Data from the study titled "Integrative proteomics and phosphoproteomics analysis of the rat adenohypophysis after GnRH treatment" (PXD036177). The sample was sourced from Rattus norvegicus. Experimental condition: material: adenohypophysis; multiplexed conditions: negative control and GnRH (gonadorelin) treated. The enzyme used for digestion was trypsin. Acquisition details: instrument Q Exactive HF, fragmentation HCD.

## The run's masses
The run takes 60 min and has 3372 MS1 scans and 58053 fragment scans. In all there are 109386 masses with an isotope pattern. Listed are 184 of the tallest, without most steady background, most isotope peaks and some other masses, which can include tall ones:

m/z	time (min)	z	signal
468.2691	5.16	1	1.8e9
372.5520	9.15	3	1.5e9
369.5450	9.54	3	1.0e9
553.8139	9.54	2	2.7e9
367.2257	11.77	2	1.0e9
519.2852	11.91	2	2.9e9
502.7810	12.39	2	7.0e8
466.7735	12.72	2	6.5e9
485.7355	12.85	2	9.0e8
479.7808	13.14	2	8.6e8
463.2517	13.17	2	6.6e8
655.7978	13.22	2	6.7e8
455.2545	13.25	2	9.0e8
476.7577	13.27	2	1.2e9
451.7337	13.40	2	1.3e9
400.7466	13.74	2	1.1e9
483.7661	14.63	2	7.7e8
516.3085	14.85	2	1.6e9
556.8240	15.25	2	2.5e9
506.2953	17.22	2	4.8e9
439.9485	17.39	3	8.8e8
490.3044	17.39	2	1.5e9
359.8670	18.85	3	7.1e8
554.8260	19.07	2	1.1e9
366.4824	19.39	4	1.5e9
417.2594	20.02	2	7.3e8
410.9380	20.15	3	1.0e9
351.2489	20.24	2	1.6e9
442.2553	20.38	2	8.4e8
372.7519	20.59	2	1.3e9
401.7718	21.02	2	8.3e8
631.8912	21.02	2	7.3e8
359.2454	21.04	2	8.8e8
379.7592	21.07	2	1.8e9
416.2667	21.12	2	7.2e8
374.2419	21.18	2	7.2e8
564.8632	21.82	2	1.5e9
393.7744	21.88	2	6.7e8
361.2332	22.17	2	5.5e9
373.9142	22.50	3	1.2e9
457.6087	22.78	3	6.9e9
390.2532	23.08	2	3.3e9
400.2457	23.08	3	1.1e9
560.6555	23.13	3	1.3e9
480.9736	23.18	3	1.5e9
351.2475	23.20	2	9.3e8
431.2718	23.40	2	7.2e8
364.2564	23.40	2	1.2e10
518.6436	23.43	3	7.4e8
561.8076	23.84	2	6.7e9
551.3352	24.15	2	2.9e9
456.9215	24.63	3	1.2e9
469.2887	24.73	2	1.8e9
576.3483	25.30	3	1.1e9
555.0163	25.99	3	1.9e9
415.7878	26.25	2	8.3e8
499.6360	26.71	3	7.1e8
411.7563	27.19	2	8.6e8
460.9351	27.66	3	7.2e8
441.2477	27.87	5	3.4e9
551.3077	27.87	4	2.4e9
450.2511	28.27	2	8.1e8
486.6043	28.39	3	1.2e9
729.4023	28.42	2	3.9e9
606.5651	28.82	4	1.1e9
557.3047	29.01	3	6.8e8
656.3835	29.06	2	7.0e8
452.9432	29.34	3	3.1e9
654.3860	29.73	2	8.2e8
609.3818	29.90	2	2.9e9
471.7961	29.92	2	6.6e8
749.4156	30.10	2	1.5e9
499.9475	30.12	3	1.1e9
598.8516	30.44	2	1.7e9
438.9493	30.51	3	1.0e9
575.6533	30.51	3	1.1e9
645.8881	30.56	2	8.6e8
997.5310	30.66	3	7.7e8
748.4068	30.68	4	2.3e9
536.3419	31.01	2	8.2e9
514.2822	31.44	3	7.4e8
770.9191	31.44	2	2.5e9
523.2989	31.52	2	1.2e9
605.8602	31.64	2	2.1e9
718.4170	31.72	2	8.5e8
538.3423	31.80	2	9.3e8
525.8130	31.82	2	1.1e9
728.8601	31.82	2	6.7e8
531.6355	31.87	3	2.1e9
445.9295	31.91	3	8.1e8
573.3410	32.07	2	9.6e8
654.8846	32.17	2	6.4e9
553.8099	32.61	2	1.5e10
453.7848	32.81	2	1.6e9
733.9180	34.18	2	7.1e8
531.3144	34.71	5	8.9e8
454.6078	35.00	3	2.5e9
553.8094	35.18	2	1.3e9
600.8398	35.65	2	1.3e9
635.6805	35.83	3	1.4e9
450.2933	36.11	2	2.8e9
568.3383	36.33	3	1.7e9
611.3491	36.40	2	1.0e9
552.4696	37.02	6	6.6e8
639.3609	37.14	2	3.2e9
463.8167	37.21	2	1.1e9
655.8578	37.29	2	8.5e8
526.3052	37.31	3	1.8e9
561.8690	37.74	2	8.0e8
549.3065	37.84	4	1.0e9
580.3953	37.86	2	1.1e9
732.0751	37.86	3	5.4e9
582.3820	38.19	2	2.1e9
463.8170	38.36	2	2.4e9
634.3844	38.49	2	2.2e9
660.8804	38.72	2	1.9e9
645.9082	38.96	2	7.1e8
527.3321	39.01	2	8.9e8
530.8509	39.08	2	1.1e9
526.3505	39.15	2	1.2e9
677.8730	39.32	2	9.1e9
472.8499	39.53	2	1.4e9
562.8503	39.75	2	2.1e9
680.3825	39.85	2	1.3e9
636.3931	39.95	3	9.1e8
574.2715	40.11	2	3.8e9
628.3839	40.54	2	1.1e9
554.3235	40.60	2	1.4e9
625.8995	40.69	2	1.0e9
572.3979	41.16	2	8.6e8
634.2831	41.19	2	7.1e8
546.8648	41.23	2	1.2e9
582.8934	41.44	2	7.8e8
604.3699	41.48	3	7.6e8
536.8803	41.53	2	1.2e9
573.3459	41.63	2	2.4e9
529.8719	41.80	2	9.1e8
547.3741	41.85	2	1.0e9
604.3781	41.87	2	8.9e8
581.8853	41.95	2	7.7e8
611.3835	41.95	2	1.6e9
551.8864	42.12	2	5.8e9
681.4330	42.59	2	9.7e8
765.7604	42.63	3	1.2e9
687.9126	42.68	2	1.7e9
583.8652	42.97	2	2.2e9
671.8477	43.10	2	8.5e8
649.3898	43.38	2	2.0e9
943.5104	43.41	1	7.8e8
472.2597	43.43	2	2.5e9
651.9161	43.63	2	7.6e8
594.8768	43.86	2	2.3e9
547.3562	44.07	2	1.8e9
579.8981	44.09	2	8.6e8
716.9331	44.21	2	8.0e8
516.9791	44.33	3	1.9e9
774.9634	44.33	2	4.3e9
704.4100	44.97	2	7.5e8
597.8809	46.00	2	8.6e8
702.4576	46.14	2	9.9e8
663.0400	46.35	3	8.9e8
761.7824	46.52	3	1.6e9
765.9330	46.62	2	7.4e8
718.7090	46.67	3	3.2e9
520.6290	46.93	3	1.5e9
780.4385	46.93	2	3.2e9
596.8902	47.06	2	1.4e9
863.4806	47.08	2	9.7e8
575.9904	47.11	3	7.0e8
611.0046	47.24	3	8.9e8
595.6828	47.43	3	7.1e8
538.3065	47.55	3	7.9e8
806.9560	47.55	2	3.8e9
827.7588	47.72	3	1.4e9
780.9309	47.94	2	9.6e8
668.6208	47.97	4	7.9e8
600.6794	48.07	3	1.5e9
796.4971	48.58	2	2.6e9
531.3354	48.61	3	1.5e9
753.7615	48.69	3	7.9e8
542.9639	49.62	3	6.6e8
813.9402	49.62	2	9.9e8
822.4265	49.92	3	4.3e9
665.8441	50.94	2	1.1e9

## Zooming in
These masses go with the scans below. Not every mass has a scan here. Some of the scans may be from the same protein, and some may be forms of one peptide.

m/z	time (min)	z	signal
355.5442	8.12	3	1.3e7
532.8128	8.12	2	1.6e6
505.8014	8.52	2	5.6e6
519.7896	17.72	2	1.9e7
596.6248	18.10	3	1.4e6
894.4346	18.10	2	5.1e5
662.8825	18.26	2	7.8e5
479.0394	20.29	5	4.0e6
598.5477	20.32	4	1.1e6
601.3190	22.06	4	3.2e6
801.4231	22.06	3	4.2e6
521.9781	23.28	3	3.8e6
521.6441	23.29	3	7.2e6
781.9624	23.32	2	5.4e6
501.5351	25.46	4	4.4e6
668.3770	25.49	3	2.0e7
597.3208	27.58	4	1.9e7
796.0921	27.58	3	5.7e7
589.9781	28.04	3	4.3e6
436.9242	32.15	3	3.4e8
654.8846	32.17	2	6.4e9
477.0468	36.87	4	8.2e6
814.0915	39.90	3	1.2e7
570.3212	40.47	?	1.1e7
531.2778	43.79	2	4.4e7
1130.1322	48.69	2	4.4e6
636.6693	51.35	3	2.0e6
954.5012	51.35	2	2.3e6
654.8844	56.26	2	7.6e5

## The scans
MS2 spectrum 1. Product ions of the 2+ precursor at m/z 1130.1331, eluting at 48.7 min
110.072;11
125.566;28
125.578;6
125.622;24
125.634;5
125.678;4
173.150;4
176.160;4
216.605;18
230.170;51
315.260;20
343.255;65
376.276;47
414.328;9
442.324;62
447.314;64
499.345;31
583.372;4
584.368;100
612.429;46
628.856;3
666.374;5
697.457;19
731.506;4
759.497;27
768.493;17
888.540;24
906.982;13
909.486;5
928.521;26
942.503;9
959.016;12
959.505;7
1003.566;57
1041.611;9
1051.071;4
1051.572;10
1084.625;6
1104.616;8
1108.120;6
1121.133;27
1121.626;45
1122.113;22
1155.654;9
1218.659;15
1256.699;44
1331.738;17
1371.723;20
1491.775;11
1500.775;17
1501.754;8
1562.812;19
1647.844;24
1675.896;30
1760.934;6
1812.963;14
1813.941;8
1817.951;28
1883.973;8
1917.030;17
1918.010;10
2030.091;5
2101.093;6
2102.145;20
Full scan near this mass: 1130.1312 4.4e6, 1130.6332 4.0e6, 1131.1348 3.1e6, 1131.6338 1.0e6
Peptide: (tmt)-LVGLFEDTNLC(cam)AIHAK(tmt) (prob. 0.99)
Assignments: 376.276: y1; 447.314: y2; 584.368: y3; 697.457: y4; 768.493: y5; 928.521: y6; 1041.611: y7; 1155.654: y8; 1256.699: y9; 628.856: y9 2+; 1371.723: y10; 1500.775: y11; 1647.844: y12; 1760.934: y13; 1817.951: y14; 909.486: y14 2+; 1917.030: y15; 959.016: y15 2+; 343.255: b1; 442.324: b2; 499.345: b3; 612.429: b4; 759.497: b5; 888.540: b6; 1003.566: b7; 1104.616: b8; 1218.659: b9; 1331.738: b10; 1491.775: b11; 1562.812: b12; 1675.896: b13; 1812.963: b14; 906.982: b14 2+; 942.503: b15 2+; 315.260: a1; 414.328: a2; 731.506: a5; 1121.133: prec-H2O 2+; 1121.626: prec-NH3 2+; 110.072: immonium H; 230.170: cleaved tag

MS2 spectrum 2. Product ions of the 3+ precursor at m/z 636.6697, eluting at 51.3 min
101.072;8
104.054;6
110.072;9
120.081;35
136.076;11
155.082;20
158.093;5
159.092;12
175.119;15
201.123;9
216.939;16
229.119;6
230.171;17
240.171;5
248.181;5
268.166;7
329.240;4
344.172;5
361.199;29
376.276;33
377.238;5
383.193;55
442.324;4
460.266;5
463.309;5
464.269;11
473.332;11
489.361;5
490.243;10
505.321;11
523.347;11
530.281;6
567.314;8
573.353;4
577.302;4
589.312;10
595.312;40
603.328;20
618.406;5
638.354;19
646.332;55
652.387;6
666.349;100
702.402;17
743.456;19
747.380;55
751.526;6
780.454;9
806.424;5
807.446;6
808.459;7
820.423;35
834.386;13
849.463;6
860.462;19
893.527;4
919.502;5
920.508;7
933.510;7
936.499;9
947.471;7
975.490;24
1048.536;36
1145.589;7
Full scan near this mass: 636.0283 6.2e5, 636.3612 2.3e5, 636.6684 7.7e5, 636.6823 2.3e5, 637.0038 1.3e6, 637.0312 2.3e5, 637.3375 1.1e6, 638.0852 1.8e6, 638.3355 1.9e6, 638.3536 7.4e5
Peptide: (tmt)-FSMAPGLDLTGVEWR (prob. 0.99)
Assignments: 175.119: y1; 361.199: y2; 490.243: y3; 589.312: y4; 646.332: y5; 747.380: y6; 860.462: y7; 975.490: y8; 1145.589: y10; 377.238: b1; 464.269: b2; 595.312: b3; 666.349: b4; 820.423: b6; 933.510: b7; 1048.536: b8; 158.093: y1-NH3; 344.172: y2-NH3; 577.302: b3-H2O; 567.314: a3; 638.354: a4; 155.082: internal-PG; 201.123: internal-LD-CO; 229.119: internal-LD; 268.166: internal-PGL; 383.193: internal-PGLD; 104.054: immonium M; 120.081: immonium F; 159.092: immonium W; 230.171: cleaved tag

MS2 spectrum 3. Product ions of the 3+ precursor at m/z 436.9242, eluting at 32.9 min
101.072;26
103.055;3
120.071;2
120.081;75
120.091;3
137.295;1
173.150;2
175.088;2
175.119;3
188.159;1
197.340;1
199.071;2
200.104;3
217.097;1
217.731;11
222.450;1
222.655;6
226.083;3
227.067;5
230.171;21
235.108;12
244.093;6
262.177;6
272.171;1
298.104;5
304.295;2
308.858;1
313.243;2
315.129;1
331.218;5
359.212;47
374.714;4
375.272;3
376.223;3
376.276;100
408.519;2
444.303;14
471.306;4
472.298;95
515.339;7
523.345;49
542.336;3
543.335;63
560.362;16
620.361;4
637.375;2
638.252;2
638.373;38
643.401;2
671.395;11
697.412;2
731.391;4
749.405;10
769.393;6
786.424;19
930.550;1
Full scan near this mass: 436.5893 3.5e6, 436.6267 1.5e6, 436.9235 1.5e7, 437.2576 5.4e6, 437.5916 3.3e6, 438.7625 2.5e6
Peptide: (tmt)-EIAQDFK(tmt) (prob. 0.99)
Assignments: 376.276: y1; 523.345: y2; 262.177: y2 2+; 638.373: y3; 359.212: b1; 472.298: b2; 543.335: b3; 671.395: b4; 786.424: b5; 620.361: y3-H2O; 749.405: y4-NH3; 374.714: y4-H2O 2+; 769.393: b5-NH3; 331.218: a1; 444.303: a2; 515.339: a3; 643.401: a4; 200.104: internal-AQ; 244.093: internal-QD; 315.129: internal-AQD; 101.072: immonium Q; 120.081: immonium F; 230.171: cleaved tag

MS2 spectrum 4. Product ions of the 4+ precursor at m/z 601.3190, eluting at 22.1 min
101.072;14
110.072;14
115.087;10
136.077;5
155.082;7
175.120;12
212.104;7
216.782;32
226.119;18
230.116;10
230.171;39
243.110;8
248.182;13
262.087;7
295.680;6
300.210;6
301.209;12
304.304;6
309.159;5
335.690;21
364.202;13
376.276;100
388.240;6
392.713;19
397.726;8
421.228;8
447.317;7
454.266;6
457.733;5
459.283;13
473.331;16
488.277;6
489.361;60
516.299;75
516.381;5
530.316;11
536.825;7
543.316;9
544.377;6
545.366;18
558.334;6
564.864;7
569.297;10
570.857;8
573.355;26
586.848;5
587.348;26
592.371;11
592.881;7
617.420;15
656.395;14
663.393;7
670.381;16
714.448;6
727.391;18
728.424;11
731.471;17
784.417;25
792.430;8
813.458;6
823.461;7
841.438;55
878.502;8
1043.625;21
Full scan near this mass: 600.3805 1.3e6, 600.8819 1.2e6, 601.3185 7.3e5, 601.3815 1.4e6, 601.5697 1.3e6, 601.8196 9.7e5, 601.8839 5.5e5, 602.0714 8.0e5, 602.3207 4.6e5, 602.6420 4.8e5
Peptide: (tmt)-ASAGPGGGGPQTQTQM(ox)NQLK(tmt) (prob. 0.99)
Assignments: 376.276: y1; 489.361: y2; 617.420: y3; 731.471: y4; 878.502: y5; 301.209: b1; 388.240: b2; 459.283: b3; 516.299: b4; 670.381: b6; 727.391: b7; 784.417: b8; 841.438: b9; 155.082: internal-GP; 212.104: internal-GPG; 226.119: internal-PQ; 230.116: internal-QT; 243.110: internal-NQ; 262.087: internal-M(ox)N; 101.072: immonium Q; 230.171: cleaved tag

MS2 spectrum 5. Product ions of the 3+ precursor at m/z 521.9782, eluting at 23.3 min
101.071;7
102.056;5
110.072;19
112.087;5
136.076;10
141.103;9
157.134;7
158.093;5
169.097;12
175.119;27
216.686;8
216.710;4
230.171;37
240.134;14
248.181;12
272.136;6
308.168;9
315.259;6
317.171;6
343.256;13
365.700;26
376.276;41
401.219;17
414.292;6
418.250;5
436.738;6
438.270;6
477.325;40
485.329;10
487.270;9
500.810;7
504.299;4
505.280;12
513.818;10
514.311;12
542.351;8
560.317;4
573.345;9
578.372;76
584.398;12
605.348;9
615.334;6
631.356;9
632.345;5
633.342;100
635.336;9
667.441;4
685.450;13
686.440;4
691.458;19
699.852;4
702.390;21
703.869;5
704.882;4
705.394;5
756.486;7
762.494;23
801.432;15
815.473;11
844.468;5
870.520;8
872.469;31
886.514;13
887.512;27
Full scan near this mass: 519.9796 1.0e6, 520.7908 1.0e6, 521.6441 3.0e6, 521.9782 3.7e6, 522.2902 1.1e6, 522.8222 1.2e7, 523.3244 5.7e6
Peptide: (tmt)-STSQPAAITTK(tmt) isolated at M+1 (prob. 0.99)
Assignments: 376.276: y1; 477.325: y2; 578.372: y3; 691.458: y4; 762.494: y5; 573.345: y9 2+; 418.250: b2; 505.280: b3; 633.342: b4; 801.432: b6; 872.469: b7; 487.270: b3-H2O; 615.334: b4-H2O; 605.348: a4; 141.103: internal-PA-CO; 169.097: internal-PA; 240.134: internal-PAA; 101.071: immonium Q; 230.171: cleaved tag

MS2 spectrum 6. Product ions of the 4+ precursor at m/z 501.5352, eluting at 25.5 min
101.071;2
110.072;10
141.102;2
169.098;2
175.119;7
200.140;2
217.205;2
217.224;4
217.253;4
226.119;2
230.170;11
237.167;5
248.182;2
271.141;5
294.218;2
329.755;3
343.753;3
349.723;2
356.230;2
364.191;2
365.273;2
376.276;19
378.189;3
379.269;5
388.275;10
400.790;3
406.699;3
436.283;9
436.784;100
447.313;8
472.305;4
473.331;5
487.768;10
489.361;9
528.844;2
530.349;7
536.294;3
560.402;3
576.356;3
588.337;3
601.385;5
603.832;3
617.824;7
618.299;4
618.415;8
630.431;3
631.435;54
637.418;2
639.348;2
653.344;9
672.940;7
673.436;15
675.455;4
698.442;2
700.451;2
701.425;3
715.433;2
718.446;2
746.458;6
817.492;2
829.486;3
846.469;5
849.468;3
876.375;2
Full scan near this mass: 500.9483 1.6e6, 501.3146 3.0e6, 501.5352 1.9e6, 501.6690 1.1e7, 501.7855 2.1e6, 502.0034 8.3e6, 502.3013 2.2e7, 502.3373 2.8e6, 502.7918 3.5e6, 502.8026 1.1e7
Peptide: (tmt)-YRPEAQPYAPAGPK(tmt) (prob. 0.99)
Assignments: 376.276: y1; 473.331: y2; 237.167: y2 2+; 530.349: y3; 601.385: y4; 698.442: y5; 349.723: y5 2+; 846.469: b5; 487.768: b6 2+; 536.294: b7 2+; 617.824: b8 2+; 653.344: b9 2+; 101.071: immonium Q; 230.170: cleaved tag

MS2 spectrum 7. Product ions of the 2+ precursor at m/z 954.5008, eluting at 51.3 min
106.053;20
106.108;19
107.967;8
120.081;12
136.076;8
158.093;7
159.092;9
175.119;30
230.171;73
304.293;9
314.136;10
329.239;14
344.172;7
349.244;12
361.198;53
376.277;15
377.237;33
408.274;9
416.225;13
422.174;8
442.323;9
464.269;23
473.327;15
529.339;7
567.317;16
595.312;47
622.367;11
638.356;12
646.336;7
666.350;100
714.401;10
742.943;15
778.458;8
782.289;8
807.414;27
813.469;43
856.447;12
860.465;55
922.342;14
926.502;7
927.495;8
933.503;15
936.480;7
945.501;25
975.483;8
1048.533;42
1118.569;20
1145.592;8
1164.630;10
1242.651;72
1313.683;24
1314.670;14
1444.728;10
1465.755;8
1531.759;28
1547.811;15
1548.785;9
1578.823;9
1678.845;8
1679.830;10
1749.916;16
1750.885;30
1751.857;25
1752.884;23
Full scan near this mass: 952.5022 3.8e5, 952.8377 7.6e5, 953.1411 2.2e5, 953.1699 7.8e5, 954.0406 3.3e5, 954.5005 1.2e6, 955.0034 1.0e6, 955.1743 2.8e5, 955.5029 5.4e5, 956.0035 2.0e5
Same neutral mass as scan 2, at another charge and at about the same time. Shared peaks include scan 2's b7, b8, y1, y2, y5, y7, y8 and y10.
Peptide: (tmt)-FSMAPGLDLTGVEWR (prob. 0.99)
Assignments: 175.119: y1; 361.198: y2; 646.336: y5; 860.465: y7; 975.483: y8; 1145.592: y10; 1242.651: y11; 1313.683: y12; 1444.728: y13; 1531.759: y14; 377.237: b1; 464.269: b2; 595.312: b3; 666.350: b4; 933.503: b7; 1048.533: b8; 1547.811: b13; 158.093: y1-NH3; 344.172: y2-NH3; 349.244: a1; 567.317: a3; 638.356: a4; 945.501: prec-H2O 2+; 120.081: immonium F; 159.092: immonium W; 230.171: cleaved tag

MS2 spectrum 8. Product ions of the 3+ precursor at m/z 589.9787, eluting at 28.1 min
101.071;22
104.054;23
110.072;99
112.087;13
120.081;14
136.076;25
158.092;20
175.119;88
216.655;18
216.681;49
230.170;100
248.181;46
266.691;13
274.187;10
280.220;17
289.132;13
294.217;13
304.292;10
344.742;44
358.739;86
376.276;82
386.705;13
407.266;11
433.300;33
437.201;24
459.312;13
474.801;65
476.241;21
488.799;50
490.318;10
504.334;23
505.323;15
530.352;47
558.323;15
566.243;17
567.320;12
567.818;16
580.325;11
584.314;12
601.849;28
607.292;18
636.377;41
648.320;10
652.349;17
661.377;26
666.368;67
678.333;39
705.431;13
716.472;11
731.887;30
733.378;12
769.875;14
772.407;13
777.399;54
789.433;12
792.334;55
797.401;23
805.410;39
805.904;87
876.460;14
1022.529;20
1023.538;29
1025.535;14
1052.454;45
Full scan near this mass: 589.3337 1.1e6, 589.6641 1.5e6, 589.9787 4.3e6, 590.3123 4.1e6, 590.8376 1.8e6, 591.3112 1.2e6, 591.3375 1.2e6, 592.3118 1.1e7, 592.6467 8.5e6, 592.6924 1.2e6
Peptide: (tmt)-K(tmt)EPYPEEMMR (prob. 0.99)
Assignments: 175.119: y1; 437.201: y3; 566.243: y4; 792.334: y6; 1052.454: y8; 294.217: b1 2+; 716.472: b2; 358.739: b2 2+; 407.266: b3 2+; 488.799: b4 2+; 601.849: b6 2+; 666.368: b7 2+; 731.887: b8 2+; 797.401: b9 2+; 158.092: y1-NH3; 289.132: y2-NH3; 104.054: immonium M; 112.087: immonium R-NH3; 136.076: immonium Y; 230.170: cleaved tag

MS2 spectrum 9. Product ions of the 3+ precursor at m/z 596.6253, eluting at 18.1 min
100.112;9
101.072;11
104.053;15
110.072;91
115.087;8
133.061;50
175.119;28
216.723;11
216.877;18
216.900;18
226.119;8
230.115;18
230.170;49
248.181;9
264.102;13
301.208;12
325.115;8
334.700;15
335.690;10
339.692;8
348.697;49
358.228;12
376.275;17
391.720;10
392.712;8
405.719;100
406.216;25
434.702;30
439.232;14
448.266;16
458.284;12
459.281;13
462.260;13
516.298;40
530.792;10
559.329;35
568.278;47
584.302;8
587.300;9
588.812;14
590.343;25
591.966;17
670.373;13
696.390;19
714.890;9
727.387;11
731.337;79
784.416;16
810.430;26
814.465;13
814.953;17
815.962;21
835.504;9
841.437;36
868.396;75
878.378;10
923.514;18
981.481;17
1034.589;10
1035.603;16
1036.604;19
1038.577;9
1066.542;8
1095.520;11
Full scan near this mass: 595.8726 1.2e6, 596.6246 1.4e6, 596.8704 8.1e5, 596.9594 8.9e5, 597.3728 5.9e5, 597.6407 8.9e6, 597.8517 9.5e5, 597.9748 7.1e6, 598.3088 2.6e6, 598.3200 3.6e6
Relative to scan 4, this peptide measures about 614.39 Da lighter. Recurring here: scan 4's b1, b3, b4, b6, b8 and b9. Moved by the same mass: scan 4's y5 to 264.102 (y2 here).
Peptide: (tmt)-ASAGPGGGGPQTQTQMN (prob. 0.99)
Assignments: 133.061: y1; 264.102: y2; 301.208: b1; 459.281: b3; 516.298: b4; 670.373: b6; 784.416: b8; 841.437: b9; 1066.542: b11; 101.072: immonium Q; 104.053: immonium M; 230.170: cleaved tag

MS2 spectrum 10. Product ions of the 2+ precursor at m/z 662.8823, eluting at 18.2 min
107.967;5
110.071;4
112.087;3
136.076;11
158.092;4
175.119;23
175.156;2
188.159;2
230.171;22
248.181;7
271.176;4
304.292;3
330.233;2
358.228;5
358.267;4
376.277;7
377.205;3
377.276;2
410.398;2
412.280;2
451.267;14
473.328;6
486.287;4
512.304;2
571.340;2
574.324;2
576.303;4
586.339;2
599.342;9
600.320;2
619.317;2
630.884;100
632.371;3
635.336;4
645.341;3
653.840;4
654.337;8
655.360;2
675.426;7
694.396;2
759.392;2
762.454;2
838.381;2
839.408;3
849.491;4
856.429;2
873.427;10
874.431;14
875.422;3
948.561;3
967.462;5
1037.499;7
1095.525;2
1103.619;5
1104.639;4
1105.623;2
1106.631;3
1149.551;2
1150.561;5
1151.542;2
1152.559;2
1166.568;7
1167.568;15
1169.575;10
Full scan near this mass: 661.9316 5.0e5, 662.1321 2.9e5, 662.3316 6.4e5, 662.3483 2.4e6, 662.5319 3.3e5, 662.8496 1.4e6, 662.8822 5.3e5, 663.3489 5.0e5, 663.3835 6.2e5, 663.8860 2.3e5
Peptide: (tmt)-M(ox)VSSPTTK(tmt) (prob. 0.90)
Assignments: 376.277: y1; 675.426: y4; 762.454: y5; 849.491: y6; 948.561: y7; 377.205: b1; 358.267: y1-H2O; 412.280: b2-CH4SO; 586.339: b4-CH4SO; 630.884: prec-CH4SO 2+; 230.171: cleaved tag

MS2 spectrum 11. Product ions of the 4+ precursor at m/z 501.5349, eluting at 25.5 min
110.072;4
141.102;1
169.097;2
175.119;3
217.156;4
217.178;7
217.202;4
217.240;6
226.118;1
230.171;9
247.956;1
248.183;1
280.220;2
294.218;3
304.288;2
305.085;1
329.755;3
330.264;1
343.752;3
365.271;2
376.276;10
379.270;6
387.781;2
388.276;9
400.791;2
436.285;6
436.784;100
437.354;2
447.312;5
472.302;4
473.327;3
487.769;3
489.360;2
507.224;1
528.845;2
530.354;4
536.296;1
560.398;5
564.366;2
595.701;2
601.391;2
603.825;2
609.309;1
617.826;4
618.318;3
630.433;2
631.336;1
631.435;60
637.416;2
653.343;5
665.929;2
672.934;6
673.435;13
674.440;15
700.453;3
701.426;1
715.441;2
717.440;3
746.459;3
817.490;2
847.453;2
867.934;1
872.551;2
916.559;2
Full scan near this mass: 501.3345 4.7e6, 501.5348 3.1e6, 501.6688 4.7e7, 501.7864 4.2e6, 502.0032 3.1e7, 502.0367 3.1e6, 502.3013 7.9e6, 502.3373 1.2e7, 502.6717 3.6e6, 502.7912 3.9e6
The same precursor as scan 6 and at about the same time. Shared peaks include scan 6's b6 2+, b7 2+, b8 2+, b9 2+, y1, y2, y3 and y4.
Peptide: (tmt)-YRPEAQPYAPAGPK(tmt) (prob. 0.90)
Assignments: 376.276: y1; 473.327: y2; 530.354: y3; 601.391: y4; 487.769: b6 2+; 536.296: b7 2+; 617.826: b8 2+; 653.343: b9 2+; 609.309: b8-NH3 2+; 230.171: cleaved tag

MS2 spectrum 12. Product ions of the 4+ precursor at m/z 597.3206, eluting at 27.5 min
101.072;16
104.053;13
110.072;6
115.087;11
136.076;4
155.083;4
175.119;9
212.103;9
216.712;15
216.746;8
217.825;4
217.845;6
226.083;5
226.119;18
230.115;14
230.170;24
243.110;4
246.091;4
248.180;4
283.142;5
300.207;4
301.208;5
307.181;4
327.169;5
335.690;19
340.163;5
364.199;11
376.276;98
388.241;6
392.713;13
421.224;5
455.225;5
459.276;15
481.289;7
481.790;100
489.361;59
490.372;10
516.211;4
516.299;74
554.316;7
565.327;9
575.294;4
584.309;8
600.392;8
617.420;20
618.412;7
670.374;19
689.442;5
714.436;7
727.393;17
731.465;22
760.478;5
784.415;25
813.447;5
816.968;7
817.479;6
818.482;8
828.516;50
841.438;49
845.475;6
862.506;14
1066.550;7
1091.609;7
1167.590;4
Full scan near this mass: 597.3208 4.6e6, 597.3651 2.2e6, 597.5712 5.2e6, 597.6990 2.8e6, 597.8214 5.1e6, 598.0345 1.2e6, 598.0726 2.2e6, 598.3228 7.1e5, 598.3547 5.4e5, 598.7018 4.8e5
Compared with scan 4, the neutral mass is about 15.99 Da lighter. Shared peaks include scan 4's b6, b7, b8, b9, y1, y2, y3 and y4. Shifted by that mass: scan 4's y5 to 862.506.
Peptide: (tmt)-ASAGPGGGGPQTQTQMNQLK(tmt) (prob. 0.99)
Assignments: 376.276: y1; 489.361: y2; 617.420: y3; 731.465: y4; 862.506: y5; 1091.609: y7; 301.208: b1; 388.241: b2; 459.276: b3; 516.299: b4; 670.374: b6; 727.393: b7; 784.415: b8; 841.438: b9; 1066.550: b11; 1167.590: b12; 600.392: y3-NH3; 714.436: y4-NH3; 845.475: y5-NH3; 813.447: a9; 155.083: internal-GP; 212.103: internal-GPG; 226.119: internal-PQ; 230.115: internal-QT; 243.110: internal-NQ; 246.091: internal-MN; 283.142: internal-GPQ; 327.169: internal-PQT; 340.163: internal-GGPQ; 455.225: internal-PQTQ; 101.072: immonium Q; 104.053: immonium M; 230.170: cleaved tag

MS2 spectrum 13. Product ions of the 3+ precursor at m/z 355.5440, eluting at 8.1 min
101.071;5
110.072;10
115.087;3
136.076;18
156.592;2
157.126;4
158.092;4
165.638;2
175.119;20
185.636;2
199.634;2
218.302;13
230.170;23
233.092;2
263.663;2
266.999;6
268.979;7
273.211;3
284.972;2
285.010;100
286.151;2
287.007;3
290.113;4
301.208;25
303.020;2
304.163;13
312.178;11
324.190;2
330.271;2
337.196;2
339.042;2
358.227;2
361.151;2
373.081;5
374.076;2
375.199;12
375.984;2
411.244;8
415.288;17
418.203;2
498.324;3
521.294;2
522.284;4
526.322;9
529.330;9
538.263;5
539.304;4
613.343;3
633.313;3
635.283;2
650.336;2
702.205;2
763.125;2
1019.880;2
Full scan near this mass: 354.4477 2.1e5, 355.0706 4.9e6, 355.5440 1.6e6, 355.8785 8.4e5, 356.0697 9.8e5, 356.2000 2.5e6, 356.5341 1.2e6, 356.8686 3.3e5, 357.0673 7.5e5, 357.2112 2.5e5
Peptide: (tmt)-APQQVHR (prob. 0.99)
Assignments: 175.119: y1; 312.178: y2; 156.592: y2 2+; 411.244: y3; 539.304: y4; 301.208: b1; 526.322: b3; 158.092: y1-NH3; 521.294: y4-H2O; 522.284: y4-NH3; 650.336: y5-NH3; 273.211: a1; 498.324: a3; 101.071: immonium Q; 110.072: immonium H; 230.170: cleaved tag

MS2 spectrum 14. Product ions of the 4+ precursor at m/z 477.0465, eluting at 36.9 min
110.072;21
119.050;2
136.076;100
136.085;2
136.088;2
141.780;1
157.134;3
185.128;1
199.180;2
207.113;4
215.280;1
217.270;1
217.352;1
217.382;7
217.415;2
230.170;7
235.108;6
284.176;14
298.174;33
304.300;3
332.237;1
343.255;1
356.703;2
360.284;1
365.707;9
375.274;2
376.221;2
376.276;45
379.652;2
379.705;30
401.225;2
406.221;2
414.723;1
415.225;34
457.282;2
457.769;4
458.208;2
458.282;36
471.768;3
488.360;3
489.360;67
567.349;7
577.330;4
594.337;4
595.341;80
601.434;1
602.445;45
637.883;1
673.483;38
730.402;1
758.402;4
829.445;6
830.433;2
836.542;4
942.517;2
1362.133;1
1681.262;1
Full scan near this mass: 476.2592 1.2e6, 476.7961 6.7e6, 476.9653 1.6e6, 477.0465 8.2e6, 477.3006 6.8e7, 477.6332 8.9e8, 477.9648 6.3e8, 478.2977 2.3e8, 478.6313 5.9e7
Peptide: none found

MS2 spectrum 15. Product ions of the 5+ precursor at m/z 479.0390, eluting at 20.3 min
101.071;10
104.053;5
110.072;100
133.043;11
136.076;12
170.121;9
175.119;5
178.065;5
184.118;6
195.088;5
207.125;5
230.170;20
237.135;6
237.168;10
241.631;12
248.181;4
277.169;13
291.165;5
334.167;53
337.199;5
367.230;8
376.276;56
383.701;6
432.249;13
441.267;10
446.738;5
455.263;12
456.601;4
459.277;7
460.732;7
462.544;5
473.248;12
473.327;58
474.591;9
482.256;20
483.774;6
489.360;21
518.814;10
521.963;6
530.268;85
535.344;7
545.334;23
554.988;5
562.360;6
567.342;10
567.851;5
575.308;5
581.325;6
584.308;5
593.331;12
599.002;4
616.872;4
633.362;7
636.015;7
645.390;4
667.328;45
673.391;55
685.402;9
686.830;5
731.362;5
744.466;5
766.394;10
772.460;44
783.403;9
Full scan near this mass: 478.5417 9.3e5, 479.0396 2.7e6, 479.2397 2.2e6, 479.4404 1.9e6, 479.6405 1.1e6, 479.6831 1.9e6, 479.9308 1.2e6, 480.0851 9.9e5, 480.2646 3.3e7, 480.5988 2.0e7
Peptide: (tmt)-HDVMAHVHTFGHC(cam)C(cam)PK(tmt) (prob. 0.99)
Assignments: 376.276: y1; 473.327: y2; 237.168: y2 2+; 633.362: y3; 686.830: y9 2+; 367.230: b1; 184.118: b1 2+; 482.256: b2; 241.631: b2 2+; 581.325: b3; 291.165: b3 2+; 783.403: b5; 460.732: b6 2+; 731.362: b11 2+; 104.053: immonium M; 110.072: immonium H; 133.043: immonium C(cam); 230.170: cleaved tag

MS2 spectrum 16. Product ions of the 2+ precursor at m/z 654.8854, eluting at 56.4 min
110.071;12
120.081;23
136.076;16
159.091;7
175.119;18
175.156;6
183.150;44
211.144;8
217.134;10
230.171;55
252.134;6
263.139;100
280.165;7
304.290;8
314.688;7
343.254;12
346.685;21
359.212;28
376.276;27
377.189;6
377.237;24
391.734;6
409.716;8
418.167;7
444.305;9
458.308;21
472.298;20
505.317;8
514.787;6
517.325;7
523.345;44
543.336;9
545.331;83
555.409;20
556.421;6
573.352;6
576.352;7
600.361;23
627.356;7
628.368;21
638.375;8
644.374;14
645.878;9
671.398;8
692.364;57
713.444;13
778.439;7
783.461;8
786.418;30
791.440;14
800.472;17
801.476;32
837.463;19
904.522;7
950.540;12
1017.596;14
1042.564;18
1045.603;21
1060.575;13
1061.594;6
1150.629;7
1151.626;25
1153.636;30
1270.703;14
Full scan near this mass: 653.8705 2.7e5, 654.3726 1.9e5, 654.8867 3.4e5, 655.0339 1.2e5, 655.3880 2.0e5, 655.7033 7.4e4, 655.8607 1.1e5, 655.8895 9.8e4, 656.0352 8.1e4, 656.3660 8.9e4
Same neutral mass as scan 3, at another charge, but 23 min later. Shared peaks include scan 3's b1, b2, b3, b4, b5, y1, y2 and y3.
Peptide: (tmt)-EIAQDFK(tmt) (prob. 0.99)
Assignments: 376.276: y1; 523.345: y2; 638.375: y3; 837.463: y5; 950.540: y6; 359.212: b1; 472.298: b2; 543.336: b3; 671.398: b4; 786.418: b5; 444.305: a2; 645.878: prec-H2O 2+; 120.081: immonium F; 230.171: cleaved tag

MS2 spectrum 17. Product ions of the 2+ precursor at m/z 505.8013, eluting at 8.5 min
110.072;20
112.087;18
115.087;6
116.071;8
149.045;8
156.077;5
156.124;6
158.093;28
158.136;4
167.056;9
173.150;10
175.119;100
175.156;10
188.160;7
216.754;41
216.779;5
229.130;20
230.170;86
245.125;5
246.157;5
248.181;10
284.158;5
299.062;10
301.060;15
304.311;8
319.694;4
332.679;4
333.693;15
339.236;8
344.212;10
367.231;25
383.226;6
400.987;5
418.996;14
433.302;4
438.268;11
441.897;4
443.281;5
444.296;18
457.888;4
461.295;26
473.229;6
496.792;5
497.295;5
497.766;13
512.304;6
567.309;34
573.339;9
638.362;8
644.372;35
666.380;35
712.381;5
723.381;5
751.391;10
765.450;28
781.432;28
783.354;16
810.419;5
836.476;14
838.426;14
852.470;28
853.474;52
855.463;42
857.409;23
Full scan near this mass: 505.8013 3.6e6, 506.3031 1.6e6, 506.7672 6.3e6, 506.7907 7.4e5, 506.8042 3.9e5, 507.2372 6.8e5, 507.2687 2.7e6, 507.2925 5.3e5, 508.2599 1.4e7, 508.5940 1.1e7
Peptide: (tmt)-HAEVVAR (prob. 0.99)
Assignments: 175.119: y1; 246.157: y2; 444.296: y4; 573.339: y5; 644.372: y6; 367.231: b1; 438.268: b2; 567.309: b3; 666.380: b4; 333.693: b4 2+; 765.450: b5; 383.226: b5 2+; 836.476: b6; 158.093: y1-NH3; 229.130: y2-NH3; 339.236: a1; 496.792: prec-H2O 2+; 497.295: prec-NH3 2+; 110.072: immonium H; 112.087: immonium R-NH3; 230.170: cleaved tag

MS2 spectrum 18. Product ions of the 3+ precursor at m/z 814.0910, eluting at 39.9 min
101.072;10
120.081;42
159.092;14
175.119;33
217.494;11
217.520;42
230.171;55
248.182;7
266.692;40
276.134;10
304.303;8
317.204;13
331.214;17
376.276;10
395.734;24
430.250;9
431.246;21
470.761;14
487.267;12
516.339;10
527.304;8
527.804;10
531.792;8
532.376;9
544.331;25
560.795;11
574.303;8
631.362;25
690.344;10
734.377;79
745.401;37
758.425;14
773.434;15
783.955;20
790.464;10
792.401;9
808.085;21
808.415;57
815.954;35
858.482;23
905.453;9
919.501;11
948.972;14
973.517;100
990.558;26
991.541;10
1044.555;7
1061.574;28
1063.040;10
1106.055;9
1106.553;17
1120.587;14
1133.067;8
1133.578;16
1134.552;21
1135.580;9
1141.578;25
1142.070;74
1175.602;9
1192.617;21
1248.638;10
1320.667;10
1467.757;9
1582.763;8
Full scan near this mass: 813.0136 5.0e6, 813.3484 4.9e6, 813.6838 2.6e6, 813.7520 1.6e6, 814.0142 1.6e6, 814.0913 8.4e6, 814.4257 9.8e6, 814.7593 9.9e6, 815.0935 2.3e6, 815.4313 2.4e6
Peptide: (tmt)-SNLSNIDFQMAAEEEK(tmt)R (prob. 0.99)
Assignments: 175.119: y1; 532.376: y2; 266.692: y2 2+; 331.214: y3 2+; 790.464: y4; 395.734: y4 2+; 919.501: y5; 990.558: y6; 1061.574: y7; 1192.617: y8; 1320.667: y9; 1467.757: y10; 734.377: y10 2+; 1582.763: y11; 905.453: y13 2+; 948.972: y14 2+; 317.204: b1; 431.246: b2; 544.331: b3; 631.362: b4; 745.401: b5; 858.482: b6; 973.517: b7; 1120.587: b8; 1248.638: b9; 1133.578: b16 2+; 773.434: y4-NH3; 487.267: y6-NH3 2+; 1044.555: y7-NH3; 1175.602: y8-NH3; 527.304: b3-NH3; 516.339: a3; 808.085: prec-H2O 3+; 808.415: prec-NH3 3+; 276.134: internal-FQ; 101.072: immonium Q; 120.081: immonium F; 230.171: cleaved tag

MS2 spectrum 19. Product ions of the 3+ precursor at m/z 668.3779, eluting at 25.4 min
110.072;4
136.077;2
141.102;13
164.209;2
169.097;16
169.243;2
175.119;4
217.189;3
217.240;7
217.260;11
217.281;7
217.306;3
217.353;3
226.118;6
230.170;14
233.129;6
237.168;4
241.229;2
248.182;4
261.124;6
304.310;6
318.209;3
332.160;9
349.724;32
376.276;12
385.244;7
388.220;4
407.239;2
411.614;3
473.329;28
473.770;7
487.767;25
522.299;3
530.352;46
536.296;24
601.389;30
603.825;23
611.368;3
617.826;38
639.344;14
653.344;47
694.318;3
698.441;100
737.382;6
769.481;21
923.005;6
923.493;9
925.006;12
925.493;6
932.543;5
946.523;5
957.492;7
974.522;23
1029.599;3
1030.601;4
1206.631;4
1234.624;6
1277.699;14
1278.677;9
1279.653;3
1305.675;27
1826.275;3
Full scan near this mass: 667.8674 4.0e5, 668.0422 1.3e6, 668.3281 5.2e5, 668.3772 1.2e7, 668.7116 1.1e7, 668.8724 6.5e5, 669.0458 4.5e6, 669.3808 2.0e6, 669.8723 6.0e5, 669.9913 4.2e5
The same neutral mass as scan 6, at another charge and at about the same time. The peaks in common include scan 6's b9 2+, y1, y2, y2 2+, y3, y4, y5 and y5 2+.
Peptide: (tmt)-YRPEAQPYAPAGPK(tmt) (prob. 0.99)
Assignments: 376.276: y1; 473.329: y2; 237.168: y2 2+; 530.352: y3; 601.389: y4; 698.441: y5; 349.724: y5 2+; 769.481: y6; 385.244: y6 2+; 932.543: y7; 1029.599: y8; 388.220: b4 2+; 974.522: b6; 487.767: b6 2+; 536.296: b7 2+; 617.826: b8 2+; 1305.675: b9; 653.344: b9 2+; 737.382: b11 2+; 957.492: b6-NH3; 141.102: internal-AP-CO; 169.097: internal-AP; 226.118: internal-QP; 233.129: internal-PY-CO; 261.124: internal-PY; 332.160: internal-PYA; 136.077: immonium Y; 230.170: cleaved tag; 1030.601: y8 13C

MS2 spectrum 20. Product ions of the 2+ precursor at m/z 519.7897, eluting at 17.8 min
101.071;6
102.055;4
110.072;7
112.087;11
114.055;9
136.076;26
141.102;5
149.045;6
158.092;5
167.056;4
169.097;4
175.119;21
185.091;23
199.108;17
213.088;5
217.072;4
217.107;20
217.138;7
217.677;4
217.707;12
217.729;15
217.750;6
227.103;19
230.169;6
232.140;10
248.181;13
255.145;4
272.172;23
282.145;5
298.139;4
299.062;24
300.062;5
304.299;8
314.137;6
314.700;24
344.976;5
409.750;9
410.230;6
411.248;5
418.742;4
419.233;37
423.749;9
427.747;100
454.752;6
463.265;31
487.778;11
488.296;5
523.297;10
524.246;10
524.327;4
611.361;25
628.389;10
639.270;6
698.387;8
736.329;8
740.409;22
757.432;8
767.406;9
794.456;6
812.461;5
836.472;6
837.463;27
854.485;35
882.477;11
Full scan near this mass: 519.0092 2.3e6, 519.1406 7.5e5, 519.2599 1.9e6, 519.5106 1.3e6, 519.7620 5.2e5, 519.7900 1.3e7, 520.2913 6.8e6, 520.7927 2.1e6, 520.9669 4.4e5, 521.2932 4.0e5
Peptide: (ac)-AAPESLRPR (prob. 0.99)
Assignments: 175.119: y1; 272.172: y2; 628.389: y5; 314.700: y5 2+; 757.432: y6; 854.485: y7; 427.747: y7 2+; 463.265: y8 2+; 114.055: b1; 185.091: b2; 282.145: b3; 767.406: b7; 158.092: y1-NH3; 255.145: y2-NH3; 411.248: y3-NH3; 524.327: y4-NH3; 611.361: y5-NH3; 740.409: y6-NH3; 836.472: y7-H2O; 837.463: y7-NH3; 418.742: y7-H2O 2+; 419.233: y7-NH3 2+; 454.752: y8-NH3 2+; 141.102: internal-AP-CO; 169.097: internal-AP; 199.108: internal-PE-CO; 227.103: internal-PE; 298.139: internal-APE; 314.137: internal-PES; 102.055: immonium E; 112.087: immonium R-NH3

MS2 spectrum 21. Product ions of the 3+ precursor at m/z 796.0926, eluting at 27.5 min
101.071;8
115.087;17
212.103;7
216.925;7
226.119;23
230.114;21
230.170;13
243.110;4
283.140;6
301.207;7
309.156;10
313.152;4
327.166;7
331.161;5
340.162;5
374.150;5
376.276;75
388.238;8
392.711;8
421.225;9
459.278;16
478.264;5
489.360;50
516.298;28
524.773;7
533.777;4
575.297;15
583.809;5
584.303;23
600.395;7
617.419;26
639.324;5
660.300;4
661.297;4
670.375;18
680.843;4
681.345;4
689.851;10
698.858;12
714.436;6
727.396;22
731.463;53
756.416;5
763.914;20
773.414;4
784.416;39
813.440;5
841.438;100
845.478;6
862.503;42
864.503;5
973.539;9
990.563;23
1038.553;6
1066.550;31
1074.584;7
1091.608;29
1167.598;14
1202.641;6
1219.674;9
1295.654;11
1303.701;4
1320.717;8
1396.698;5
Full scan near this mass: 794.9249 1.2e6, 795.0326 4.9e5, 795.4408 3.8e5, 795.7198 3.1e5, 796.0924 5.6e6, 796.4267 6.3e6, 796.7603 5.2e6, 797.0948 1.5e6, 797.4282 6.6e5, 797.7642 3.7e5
The same neutral mass as scan 12, at another charge and at about the same time. Shared peaks include scan 12's b11, b12, y1, y2, y3, y4, y5 and y7.
Peptide: (tmt)-ASAGPGGGGPQTQTQMNQLK(tmt) (prob. 0.99)
Assignments: 376.276: y1; 489.360: y2; 617.419: y3; 731.463: y4; 862.503: y5; 990.563: y6; 1091.608: y7; 1219.674: y8; 1320.717: y9; 773.414: y11 2+; 301.207: b1; 388.238: b2; 459.278: b3; 516.298: b4; 670.375: b6; 727.396: b7; 784.416: b8; 841.438: b9; 1066.550: b11; 1167.598: b12; 1295.654: b13; 1396.698: b14; 600.395: y3-NH3; 714.436: y4-NH3; 845.478: y5-NH3; 973.539: y6-NH3; 1074.584: y7-NH3; 1202.641: y8-NH3; 1303.701: y9-NH3; 756.416: a8; 813.440: a9; 1038.553: a11; 212.103: internal-GPG; 226.119: internal-PQ; 230.114: internal-QT; 243.110: internal-NQ; 283.140: internal-GPQ; 309.156: internal-PQT-H2O; 313.152: internal-SAGP; 327.166: internal-PQT; 331.161: internal-TQT; 340.162: internal-GGPQ; 374.150: internal-QMN; 101.071: immonium Q; 230.170: cleaved tag

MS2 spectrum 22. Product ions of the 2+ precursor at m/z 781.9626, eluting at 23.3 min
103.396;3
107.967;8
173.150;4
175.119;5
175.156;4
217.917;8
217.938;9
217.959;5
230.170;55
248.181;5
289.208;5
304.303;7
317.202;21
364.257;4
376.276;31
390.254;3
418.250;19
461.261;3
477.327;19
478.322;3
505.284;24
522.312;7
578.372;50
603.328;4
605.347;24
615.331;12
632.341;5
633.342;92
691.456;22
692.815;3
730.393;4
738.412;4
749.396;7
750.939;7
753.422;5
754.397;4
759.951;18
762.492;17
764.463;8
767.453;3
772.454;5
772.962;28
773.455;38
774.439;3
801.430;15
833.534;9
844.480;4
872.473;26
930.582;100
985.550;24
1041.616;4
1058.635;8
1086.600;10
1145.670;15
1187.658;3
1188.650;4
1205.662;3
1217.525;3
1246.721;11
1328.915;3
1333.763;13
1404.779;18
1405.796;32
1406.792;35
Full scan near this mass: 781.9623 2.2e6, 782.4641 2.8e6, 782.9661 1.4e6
Peptide: (tmt)-STSQPAAITTK(tmt) (prob. 0.99)
Assignments: 376.276: y1; 477.327: y2; 578.372: y3; 691.456: y4; 762.492: y5; 833.534: y6; 930.582: y7; 1058.635: y8; 1145.670: y9; 1246.721: y10; 317.202: b1; 418.250: b2; 505.284: b3; 633.342: b4; 730.393: b5; 801.430: b6; 872.473: b7; 985.550: b8; 1086.600: b9; 1187.658: b10; 1041.616: y8-NH3; 615.331: b4-H2O; 289.208: a1; 390.254: a2; 605.347: a4; 772.962: prec-H2O 2+; 773.455: prec-NH3 2+; 230.170: cleaved tag

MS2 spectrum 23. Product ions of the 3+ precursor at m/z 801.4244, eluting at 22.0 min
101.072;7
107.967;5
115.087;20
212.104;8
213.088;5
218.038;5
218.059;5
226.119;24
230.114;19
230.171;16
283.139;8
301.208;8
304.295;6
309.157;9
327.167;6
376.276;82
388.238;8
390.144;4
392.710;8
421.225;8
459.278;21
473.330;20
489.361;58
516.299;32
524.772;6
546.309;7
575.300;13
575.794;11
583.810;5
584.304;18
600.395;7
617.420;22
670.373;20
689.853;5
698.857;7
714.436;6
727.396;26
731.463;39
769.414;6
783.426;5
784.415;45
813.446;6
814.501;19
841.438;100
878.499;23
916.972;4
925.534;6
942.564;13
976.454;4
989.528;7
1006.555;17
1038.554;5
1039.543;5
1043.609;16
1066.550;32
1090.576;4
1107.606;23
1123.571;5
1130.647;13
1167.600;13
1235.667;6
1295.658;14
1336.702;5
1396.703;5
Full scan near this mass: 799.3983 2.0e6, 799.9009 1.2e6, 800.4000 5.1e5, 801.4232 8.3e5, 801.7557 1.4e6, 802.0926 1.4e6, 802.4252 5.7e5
The same neutral mass as scan 4, in a different charge state and at about the same time. Recurring here: that scan's b7, b8, b9, y1, y2, y3, y4 and y5.
Peptide: (tmt)-ASAGPGGGGPQTQTQM(ox)NQLK(tmt) (prob. 0.99)
Assignments: 376.276: y1; 489.361: y2; 617.420: y3; 731.463: y4; 878.499: y5; 1006.555: y6; 1107.606: y7; 1235.667: y8; 1336.702: y9; 301.208: b1; 388.238: b2; 459.278: b3; 516.299: b4; 670.373: b6; 727.396: b7; 784.415: b8; 841.438: b9; 1066.550: b11; 1167.600: b12; 1295.658: b13; 1396.703: b14; 600.395: y3-NH3; 714.436: y4-NH3; 814.501: y5-CH4SO; 942.564: y6-CH4SO; 989.528: y6-NH3; 1043.609: y7-CH4SO; 1090.576: y7-NH3; 813.446: a9; 1038.554: a11; 212.104: internal-GPG; 226.119: internal-PQ; 230.114: internal-QT; 283.139: internal-GPQ; 309.157: internal-PQT-H2O; 327.167: internal-PQT; 390.144: internal-QM(ox)N; 101.072: immonium Q; 230.171: cleaved tag

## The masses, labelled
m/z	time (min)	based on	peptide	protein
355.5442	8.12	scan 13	(tmt)-APQQVHR	Adsl
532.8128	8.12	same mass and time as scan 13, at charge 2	(tmt)-APQQVHR	Adsl
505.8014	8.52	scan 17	(tmt)-HAEVVAR	Nherf2
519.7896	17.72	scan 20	(ac)-AAPESLRPR	Nherf2
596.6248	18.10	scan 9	(tmt)-ASAGPGGGGPQTQTQMN	Ddx6
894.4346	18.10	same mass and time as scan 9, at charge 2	(tmt)-ASAGPGGGGPQTQTQMN	Ddx6
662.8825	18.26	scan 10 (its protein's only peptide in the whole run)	(tmt)-M(ox)VSSPTTK(tmt)	Grsf1 (rests on one peptide)
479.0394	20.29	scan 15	(tmt)-HDVMAHVHTFGHC(cam)C(cam)PK(tmt)	Adsl
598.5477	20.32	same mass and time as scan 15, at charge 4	(tmt)-HDVMAHVHTFGHC(cam)C(cam)PK(tmt)	Adsl
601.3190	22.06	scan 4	(tmt)-ASAGPGGGGPQTQTQM(ox)NQLK(tmt)	Ddx6
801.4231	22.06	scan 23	(tmt)-ASAGPGGGGPQTQTQM(ox)NQLK(tmt)	Ddx6
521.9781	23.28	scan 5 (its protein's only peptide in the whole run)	(tmt)-STSQPAAITTK(tmt) isolated at M+1	Ppp4r3a (rests on one peptide)
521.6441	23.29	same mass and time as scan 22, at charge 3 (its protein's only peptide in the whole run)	(tmt)-STSQPAAITTK(tmt)	Ppp4r3a (rests on one peptide)
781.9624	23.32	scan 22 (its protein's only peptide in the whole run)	(tmt)-STSQPAAITTK(tmt)	Ppp4r3a (rests on one peptide)
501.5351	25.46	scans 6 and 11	(tmt)-YRPEAQPYAPAGPK(tmt)	Tjp1
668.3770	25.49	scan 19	(tmt)-YRPEAQPYAPAGPK(tmt)	Tjp1
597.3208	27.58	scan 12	(tmt)-ASAGPGGGGPQTQTQMNQLK(tmt)	Ddx6
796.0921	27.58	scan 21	(tmt)-ASAGPGGGGPQTQTQMNQLK(tmt)	Ddx6
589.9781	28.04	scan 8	(tmt)-K(tmt)EPYPEEMMR	Tjp1
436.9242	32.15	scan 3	(tmt)-EIAQDFK(tmt)	Histone H3.1 (Q6LED0) (or a close relative)
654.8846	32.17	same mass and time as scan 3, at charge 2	(tmt)-EIAQDFK(tmt)	Histone H3.1 (Q6LED0) (or a close relative)
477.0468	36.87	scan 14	unassigned	-
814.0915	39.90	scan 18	(tmt)-SNLSNIDFQMAAEEEK(tmt)R	Adsl
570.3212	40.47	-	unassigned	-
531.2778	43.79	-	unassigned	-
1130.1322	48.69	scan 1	(tmt)-LVGLFEDTNLC(cam)AIHAK(tmt)	Histone H3.1 (Q6LED0) (or a close relative)
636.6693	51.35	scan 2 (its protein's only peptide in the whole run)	(tmt)-FSMAPGLDLTGVEWR	Tapbpl (rests on one peptide)
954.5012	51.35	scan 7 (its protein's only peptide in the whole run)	(tmt)-FSMAPGLDLTGVEWR	Tapbpl (rests on one peptide)
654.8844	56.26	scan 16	(tmt)-EIAQDFK(tmt)	Histone H3.1 (Q6LED0) (or a close relative)

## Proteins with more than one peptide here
- Scans 1, 3 and 16: 2 peptides of Histone H3.1 (Q6LED0). These scans cover residues 74-80 and 101-116 of its 136 residues. Each could also come from a close relative.
- Scans 4, 9, 12, 21 and 23: 2 peptides of Probable ATP-dependent RNA helicase DDX6 (Ddx6, D3ZD73). These scans cover residues 27-46 of its 483 residues.
- Scans 6, 8, 11 and 19: 2 peptides of Tight junction protein ZO-1 (Tjp1, A0A0G2K2P5). These scans cover residues 1005-1014 and 1170-1183 of its 1765 residues.
- Scans 13, 15 and 18: 3 peptides of Adenylosuccinate lyase (Adsl, A6HSY1). These scans cover residues 67-83, 86-101 and 453-459 of its 484 residues.
- Scans 17 and 20: 2 peptides of Na(+)/H(+) exchange regulatory cofactor NHE-RF2 (Nherf2, Q920G2). These scans cover residues 2-10 and 209-215 of its 337 residues.